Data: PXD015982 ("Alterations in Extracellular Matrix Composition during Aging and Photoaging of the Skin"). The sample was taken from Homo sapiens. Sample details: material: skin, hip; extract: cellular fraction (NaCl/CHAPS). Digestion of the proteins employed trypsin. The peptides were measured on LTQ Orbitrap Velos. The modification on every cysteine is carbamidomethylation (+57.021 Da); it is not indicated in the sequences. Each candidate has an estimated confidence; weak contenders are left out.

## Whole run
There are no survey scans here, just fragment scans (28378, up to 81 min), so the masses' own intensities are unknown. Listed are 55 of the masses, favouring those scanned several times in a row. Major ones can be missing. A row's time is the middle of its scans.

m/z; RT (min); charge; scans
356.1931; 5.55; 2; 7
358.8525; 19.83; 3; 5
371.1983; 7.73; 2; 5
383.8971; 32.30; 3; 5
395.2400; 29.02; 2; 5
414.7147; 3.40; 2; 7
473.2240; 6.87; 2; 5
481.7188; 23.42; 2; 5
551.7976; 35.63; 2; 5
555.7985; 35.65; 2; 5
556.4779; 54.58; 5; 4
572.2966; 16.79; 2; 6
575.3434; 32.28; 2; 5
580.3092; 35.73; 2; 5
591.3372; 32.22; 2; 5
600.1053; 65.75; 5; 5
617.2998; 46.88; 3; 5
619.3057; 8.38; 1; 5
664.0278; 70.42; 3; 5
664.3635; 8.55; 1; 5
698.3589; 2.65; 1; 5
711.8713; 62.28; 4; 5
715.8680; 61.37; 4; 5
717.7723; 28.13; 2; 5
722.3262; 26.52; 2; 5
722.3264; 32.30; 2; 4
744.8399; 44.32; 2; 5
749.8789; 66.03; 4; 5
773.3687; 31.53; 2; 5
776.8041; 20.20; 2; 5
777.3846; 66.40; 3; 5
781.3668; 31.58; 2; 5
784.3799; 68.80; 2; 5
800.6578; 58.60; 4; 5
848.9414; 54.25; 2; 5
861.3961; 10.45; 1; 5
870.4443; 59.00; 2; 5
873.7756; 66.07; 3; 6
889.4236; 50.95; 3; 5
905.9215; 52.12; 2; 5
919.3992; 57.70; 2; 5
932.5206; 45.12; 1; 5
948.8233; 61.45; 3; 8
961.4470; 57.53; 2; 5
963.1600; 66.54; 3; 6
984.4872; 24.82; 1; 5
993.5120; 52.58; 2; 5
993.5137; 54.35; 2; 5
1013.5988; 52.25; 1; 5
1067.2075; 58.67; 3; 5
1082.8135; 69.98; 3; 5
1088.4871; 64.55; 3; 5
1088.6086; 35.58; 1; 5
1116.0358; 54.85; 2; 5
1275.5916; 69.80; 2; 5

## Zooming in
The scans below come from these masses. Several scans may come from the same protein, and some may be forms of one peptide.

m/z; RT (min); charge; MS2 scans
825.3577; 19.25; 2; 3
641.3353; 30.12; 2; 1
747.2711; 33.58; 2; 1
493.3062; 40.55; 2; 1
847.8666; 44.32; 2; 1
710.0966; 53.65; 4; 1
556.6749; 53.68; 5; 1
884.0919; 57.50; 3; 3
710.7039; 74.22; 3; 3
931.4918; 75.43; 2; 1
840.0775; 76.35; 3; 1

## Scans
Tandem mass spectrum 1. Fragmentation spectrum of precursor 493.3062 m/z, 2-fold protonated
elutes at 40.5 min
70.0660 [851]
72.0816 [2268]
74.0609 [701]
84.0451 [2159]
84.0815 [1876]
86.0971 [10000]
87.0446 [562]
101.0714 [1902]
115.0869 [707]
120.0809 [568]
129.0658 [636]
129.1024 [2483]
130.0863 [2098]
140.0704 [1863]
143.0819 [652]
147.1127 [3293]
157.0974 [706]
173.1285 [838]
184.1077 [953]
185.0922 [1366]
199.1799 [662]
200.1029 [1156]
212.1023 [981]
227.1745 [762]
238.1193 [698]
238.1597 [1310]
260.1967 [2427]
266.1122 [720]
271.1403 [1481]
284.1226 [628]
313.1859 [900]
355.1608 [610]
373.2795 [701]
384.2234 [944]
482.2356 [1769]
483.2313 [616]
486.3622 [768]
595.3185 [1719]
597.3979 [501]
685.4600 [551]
Candidate peptides:
* QTAAQLILK | 0.99
From: Core histone macro-H2A.1 (MACROH2A1, O75367)
Peak assignments:
74.0609: immonium T
84.0451: immonium Q-NH3
84.0815: immonium K-NH3
86.0971: immonium L/I
101.0714: a1
115.0869: AA-CO internal
129.1024: y1-H2O
130.0863: y1-NH3
143.0819: AA internal
147.1127: y1
199.1799: LI-CO internal
200.1029: AQ internal
212.1023: b2-H2O
227.1745: LI internal
260.1967: y2
271.1403: AAQ internal
284.1226: b3-NH3
313.1859: AQL internal
355.1608: b4-NH3
373.2795: y3
384.2234: AAQL internal
482.2356: b5-H2O
486.3622: y4
595.3185: b6-H2O
597.3979: y5-NH3
685.4600: y6

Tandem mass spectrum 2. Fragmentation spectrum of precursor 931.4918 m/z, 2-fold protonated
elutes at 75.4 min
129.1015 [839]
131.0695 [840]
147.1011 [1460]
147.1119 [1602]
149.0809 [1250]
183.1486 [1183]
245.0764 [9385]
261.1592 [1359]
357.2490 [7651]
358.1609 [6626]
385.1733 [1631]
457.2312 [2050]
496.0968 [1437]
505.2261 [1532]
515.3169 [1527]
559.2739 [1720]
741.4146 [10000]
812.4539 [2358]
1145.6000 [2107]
Candidate peptides:
* EDLVFIFWAPESAPLK | 0.99
From: Cofilin-1 (CFL1, P23528) (or a close relative)
Peak assignments:
129.1015: y1-H2O
147.1119: y1
245.0764: b2
261.1592: FI internal
357.2490: y3
358.1609: b3
385.1733: APES internal
457.2312: b4
515.3169: y5
741.4146: y7
812.4539: y8
1145.6000: y10

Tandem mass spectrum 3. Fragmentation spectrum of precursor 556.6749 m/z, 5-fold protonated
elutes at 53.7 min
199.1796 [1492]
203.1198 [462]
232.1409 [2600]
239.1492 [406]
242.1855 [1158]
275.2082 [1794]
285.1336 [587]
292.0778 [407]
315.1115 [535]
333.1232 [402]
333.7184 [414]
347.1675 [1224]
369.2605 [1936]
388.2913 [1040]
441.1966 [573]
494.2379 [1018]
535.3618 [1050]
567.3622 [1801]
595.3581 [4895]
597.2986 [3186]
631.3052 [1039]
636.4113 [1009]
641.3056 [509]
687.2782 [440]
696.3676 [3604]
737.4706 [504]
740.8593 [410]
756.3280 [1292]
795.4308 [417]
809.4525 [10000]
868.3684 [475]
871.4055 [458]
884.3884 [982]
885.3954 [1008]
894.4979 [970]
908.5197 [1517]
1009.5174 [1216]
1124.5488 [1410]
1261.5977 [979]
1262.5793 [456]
Candidate peptides:
* LVRPEVDVMCTAFHDN[+0.9840]EETFLKK | 0.98
From: Albumin (ALB, P02768)
Peak assignments:
242.1855: LK internal
275.2082: y2
285.1336: FH internal
292.0778: MC internal
315.1115: CTA-H2O internal
333.1232: CTA internal
369.2605: b3
388.2913: y3
441.1966: PEVD internal
535.3618: y4
567.3622: a5
595.3581: b5
631.3052: y10 2+
636.4113: y5
809.4525: b7
894.4979: y7
908.5197: b8
1009.5174: y8
1124.5488: y9
1261.5977: y10

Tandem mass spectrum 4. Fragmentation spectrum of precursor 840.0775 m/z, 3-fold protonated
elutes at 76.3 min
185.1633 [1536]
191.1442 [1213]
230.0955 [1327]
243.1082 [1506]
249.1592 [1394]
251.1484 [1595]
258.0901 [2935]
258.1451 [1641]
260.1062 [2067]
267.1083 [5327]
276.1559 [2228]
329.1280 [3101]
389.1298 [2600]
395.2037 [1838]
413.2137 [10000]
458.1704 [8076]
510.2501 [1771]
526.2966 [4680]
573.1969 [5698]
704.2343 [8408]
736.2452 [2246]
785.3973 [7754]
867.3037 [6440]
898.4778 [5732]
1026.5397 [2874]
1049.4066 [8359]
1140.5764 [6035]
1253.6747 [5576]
Candidate peptides:
* MPCAEDYLSVVLNQLCVLHEK | 0.98
From: Albumin (ALB, P02768)
Peak assignments:
230.0955: PC-CO internal
243.1082: NQ internal
251.1484: LH internal
258.0901: PC internal
258.1451: y2-H2O
260.1062: CV internal
267.1083: HE internal
276.1559: y2
329.1280: PCA internal
389.1298: b3
395.2037: y3-H2O
413.2137: y3
458.1704: PCAE internal
510.2501: CVLH internal
526.2966: y4
573.1969: PCAED internal
704.2343: b6
785.3973: y6
867.3037: b7
898.4778: y7
1026.5397: y8
1049.4066: b9-H2O
1140.5764: y9
1253.6747: y10

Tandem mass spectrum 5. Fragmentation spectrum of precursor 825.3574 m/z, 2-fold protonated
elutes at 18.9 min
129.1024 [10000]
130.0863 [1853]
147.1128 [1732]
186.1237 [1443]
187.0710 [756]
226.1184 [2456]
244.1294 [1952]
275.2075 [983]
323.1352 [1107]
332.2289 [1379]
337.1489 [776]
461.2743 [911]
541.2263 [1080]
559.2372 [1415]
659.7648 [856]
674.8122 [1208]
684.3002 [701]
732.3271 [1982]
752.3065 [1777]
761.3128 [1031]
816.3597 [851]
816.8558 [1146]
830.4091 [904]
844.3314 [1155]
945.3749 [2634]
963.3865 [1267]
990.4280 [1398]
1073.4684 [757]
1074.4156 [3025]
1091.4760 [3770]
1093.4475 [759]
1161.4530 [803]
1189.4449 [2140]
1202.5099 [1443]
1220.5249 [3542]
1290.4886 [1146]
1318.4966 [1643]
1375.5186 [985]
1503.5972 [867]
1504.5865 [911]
Candidate peptides:
* ADDKETCFAEEGKK with a sodium ion in place of a proton (+21.982 Da); the site is not settled | 0.90
From: Albumin (ALB, P02768)
Peak assignments:
129.1024: y1-H2O
130.0863: y1-NH3
147.1128: y1
186.1237: GK internal
187.0710: b2
244.1294: DK internal
275.2075: y2
332.2289: y3
461.2743: y4
541.2263: b5-H2O
559.2372: b5
674.8122: y11 2+
732.3271: y12 2+
752.3065: b13 2+
816.3597: prec-H2O 2+
816.8558: prec-H2O 2+ iso1
830.4091: y7
990.4280: y8
1073.4684: y9-H2O
1091.4760: y9
1161.4530: a10
1189.4449: b10
1202.5099: y10-H2O
1220.5249: y10
1290.4886: a11
1318.4966: b11
1375.5186: b12
1503.5972: b13

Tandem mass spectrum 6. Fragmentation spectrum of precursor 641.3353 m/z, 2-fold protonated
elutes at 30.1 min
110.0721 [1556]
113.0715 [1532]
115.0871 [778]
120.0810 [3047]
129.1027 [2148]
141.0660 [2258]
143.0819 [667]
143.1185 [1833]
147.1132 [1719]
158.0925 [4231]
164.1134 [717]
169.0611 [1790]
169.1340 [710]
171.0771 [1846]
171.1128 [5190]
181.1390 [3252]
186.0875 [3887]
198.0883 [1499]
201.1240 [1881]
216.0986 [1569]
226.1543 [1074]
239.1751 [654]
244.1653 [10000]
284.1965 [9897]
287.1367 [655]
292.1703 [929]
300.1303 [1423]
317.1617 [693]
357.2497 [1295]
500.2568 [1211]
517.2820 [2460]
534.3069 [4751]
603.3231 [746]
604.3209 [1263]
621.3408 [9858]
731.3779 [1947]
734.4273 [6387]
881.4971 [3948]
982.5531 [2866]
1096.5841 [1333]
Candidate peptides:
* NANTFISPQQR[+6.0201] | 0.99
From: Matrix Gla protein (MGP, P08493)
Peak assignments:
120.0810: immonium F
158.0925: a2
164.1134: y1-NH3
169.0611: b2-NH3
181.1390: y1
186.0875: b2
198.0883: NT-H2O internal
201.1240: IS internal
216.0986: NT internal
287.1367: ANT internal
292.1703: y2-NH3
300.1303: b3
517.2820: y4-NH3
534.3069: y4
604.3209: y5-NH3
621.3408: y5
734.4273: y6
881.4971: y7
1096.5841: y9

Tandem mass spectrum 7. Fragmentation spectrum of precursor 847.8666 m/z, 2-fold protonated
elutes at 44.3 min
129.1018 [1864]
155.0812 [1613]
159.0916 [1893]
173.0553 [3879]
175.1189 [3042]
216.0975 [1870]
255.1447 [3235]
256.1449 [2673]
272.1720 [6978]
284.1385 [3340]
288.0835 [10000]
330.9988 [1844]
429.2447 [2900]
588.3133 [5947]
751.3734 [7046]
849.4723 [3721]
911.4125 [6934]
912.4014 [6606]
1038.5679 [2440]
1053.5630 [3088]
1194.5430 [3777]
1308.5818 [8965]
Candidate peptides:
* DGDVGGPWCYTTNPR | 0.99
From: Plasminogen (PLG, P00747)
Peak assignments:
155.0812: GP internal
159.0916: immonium W
173.0553: b2
175.1189: y1
216.0975: TN internal
255.1447: y2-NH3
256.1449: PW-CO internal
272.1720: y2
284.1385: PW internal
288.0835: b3
588.3133: y5
751.3734: y6
911.4125: y7
1194.5430: y9
1308.5818: y11

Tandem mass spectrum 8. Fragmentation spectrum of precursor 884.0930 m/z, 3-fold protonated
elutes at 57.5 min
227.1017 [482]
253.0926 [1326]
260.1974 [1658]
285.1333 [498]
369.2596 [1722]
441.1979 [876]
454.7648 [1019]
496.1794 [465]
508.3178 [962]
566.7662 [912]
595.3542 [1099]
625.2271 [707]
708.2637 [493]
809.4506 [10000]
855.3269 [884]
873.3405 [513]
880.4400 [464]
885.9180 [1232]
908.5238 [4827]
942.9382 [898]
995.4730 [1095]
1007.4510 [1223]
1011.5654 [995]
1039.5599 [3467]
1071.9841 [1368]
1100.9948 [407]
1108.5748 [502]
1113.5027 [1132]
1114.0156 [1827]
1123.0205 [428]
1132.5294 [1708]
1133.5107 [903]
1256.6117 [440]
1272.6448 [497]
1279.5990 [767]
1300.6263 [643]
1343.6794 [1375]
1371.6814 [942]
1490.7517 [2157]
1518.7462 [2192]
Compared with scan 3, the neutral mass is about 129.08 Da lighter. The peaks in common include that scan's b3, b5, b7 and b8. Shifted by that mass, divided by the ion's charge: scan 3's y8 to 880.4400 (y7 here), y9 to 995.4730 (y8 here), y10 to 1132.5294 (y9 here), y10 2+ to 566.7662 (y9 2+ here).
Candidate peptides:
* LVRPEVDVMCTAFHDNEETFLK | 0.99
From: Albumin (ALB, P02768)
Peak assignments:
227.1017: PE internal
253.0926: HD internal
260.1974: y2
285.1333: FH internal
369.2596: b3
441.1979: PEVD internal
454.7648: b8 2+
496.1794: HDNE internal
508.3178: y4
566.7662: y9 2+
595.3542: b5
809.4506: b7
880.4400: y7
885.9180: b15 2+
908.5238: b8
942.9382: b16 2+
995.4730: y8
1007.4510: b17 2+
1011.5654: a9
1039.5599: b9
1071.9841: b18 2+
1113.5027: b19-H2O 2+
1132.5294: y9
1272.6448: a11
1279.5990: y10
1300.6263: b11
1343.6794: a12
1371.6814: b12
1490.7517: a13
1518.7462: b13

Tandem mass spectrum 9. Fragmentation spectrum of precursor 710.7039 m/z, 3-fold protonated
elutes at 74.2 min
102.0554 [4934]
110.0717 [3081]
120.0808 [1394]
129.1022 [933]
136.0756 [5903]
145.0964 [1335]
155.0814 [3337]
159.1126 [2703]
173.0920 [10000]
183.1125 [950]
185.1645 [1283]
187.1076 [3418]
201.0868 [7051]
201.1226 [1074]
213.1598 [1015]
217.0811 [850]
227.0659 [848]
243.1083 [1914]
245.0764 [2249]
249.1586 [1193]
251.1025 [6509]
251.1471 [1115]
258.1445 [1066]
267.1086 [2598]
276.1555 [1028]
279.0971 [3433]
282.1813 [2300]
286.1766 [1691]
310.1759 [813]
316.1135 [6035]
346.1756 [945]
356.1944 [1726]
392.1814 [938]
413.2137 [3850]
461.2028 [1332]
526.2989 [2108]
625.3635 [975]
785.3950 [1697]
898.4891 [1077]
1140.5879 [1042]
Against scan 4, this peptide measures about 388.12 Da lighter. Recurring here: that scan's y2, y3, y4, y6, y7 and y9. Moved by the same mass: that scan's b6 to 316.1135 (b3 here).
Candidate peptides:
* AEDYLSVVLNQLCVLHEK | 0.99
From: Albumin (ALB, P02768)
Peak assignments:
102.0554: immonium E
110.0717: immonium H
129.1022: y1-H2O
136.0756: immonium Y
159.1126: SV-CO internal
173.0920: a2
183.1125: LS-H2O internal
185.1645: VL-CO internal
187.1076: SV internal
201.0868: b2
201.1226: LS internal
213.1598: VL internal
217.0811: ED-CO internal
227.0659: ED-H2O internal
243.1083: NQ internal
245.0764: ED internal
251.1025: DY-CO internal
258.1445: y2-H2O
267.1086: HE internal
276.1555: y2
279.0971: DY internal
286.1766: SVV internal
316.1135: b3
356.1944: LNQ internal
392.1814: DYL internal
413.2137: y3
526.2989: y4
625.3635: y5
785.3950: y6
898.4891: y7
1140.5879: y9

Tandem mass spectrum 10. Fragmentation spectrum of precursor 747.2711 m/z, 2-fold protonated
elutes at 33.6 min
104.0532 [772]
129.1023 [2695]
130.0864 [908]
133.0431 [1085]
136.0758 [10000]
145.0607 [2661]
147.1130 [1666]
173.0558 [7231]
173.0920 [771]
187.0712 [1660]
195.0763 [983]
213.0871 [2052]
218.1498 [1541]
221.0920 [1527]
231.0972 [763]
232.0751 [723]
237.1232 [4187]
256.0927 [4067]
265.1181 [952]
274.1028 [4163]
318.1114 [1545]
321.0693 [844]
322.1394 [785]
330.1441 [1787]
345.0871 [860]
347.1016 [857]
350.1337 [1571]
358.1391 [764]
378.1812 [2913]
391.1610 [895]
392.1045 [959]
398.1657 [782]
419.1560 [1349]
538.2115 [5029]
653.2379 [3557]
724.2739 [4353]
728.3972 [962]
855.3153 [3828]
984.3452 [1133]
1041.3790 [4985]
Candidate peptides:
* [+43.0058]-ETYGEM[+15.9949]ADCCAK | 0.90
From: Albumin (ALB, P02768)
Peak assignments:
104.0532: immonium M
129.1023: y1-H2O
130.0864: y1-NH3
133.0431: immonium C(cam)
136.0758: immonium Y
145.0607: a1
147.1130: y1
173.0558: b1
187.0712: GE internal
218.1498: y2
221.0920: YG internal
232.0751: CA internal
237.1232: TY-CO internal
256.0927: b2-H2O
265.1181: TY internal
274.1028: b2
321.0693: CC internal
322.1394: TYG internal
347.1016: ADC internal
350.1337: YGE internal
378.1812: y3
392.1045: CCA internal
419.1560: b3-H2O
538.2115: y4
653.2379: y5
724.2739: y6

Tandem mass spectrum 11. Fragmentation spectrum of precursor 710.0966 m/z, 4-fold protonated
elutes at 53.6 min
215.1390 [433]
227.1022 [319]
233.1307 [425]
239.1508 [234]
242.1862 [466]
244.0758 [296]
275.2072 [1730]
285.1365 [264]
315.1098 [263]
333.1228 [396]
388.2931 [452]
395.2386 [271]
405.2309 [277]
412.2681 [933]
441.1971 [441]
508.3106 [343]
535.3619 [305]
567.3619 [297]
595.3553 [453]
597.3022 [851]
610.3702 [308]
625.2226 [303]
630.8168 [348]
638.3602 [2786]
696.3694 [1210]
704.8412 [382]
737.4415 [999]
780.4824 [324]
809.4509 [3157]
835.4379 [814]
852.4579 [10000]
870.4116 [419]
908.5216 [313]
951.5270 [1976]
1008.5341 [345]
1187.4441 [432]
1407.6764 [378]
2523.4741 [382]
Compared with scan 3, this peptide measures about 58.02 Da heavier. Recurring here: that scan's y2, y3 and y4.
Candidate peptides:
* [+43.0058]-LVRPEVDVM[+15.9949]CTAFHDNEETFLKK | 0.90
From: Albumin (ALB, P02768)
Peak assignments:
227.1022: PE internal
242.1862: LK internal
275.2072: y2
285.1365: FH internal
333.1228: CTA internal
388.2931: y3
395.2386: b3-NH3
412.2681: b3
441.1971: PEVD internal
535.3619: y4
610.3702: a5
630.8168: y10 2+
638.3602: b5
737.4415: b6
835.4379: b7-NH3
852.4579: b7
870.4116: y14 2+
951.5270: b8
1008.5341: y8
1407.6764: y11

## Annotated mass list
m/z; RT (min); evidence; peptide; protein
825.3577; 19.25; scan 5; ADDKETCFAEEGKK and a sodium ion in place of a proton (+21.982 Da), position not fixed by the fragments; ALB
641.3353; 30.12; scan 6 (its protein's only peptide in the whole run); NANTFISPQQR[+6.0201]; MGP (rests on one peptide)
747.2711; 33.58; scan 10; [+43.0058]-ETYGEM[+15.9949]ADCCAK; ALB
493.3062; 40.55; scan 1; QTAAQLILK; MACROH2A1
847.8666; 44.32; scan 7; DGDVGGPWCYTTNPR; PLG
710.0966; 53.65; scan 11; [+43.0058]-LVRPEVDVM[+15.9949]CTAFHDNEETFLKK; ALB
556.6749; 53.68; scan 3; LVRPEVDVMCTAFHDN[+0.9840]EETFLKK; ALB
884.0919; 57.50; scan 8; LVRPEVDVMCTAFHDNEETFLK; ALB
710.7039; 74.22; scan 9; AEDYLSVVLNQLCVLHEK; ALB
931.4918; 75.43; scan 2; EDLVFIFWAPESAPLK; CFL1 (or a close relative)
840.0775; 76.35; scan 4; MPCAEDYLSVVLNQLCVLHEK; ALB

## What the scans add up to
- Scans 3, 4, 5, 8, 9, 10 and 11: 6 peptides of Albumin (ALB, P02768). These scans cover residues 106-117, 139-161, 470-490 and 585-598 of its 609 residues.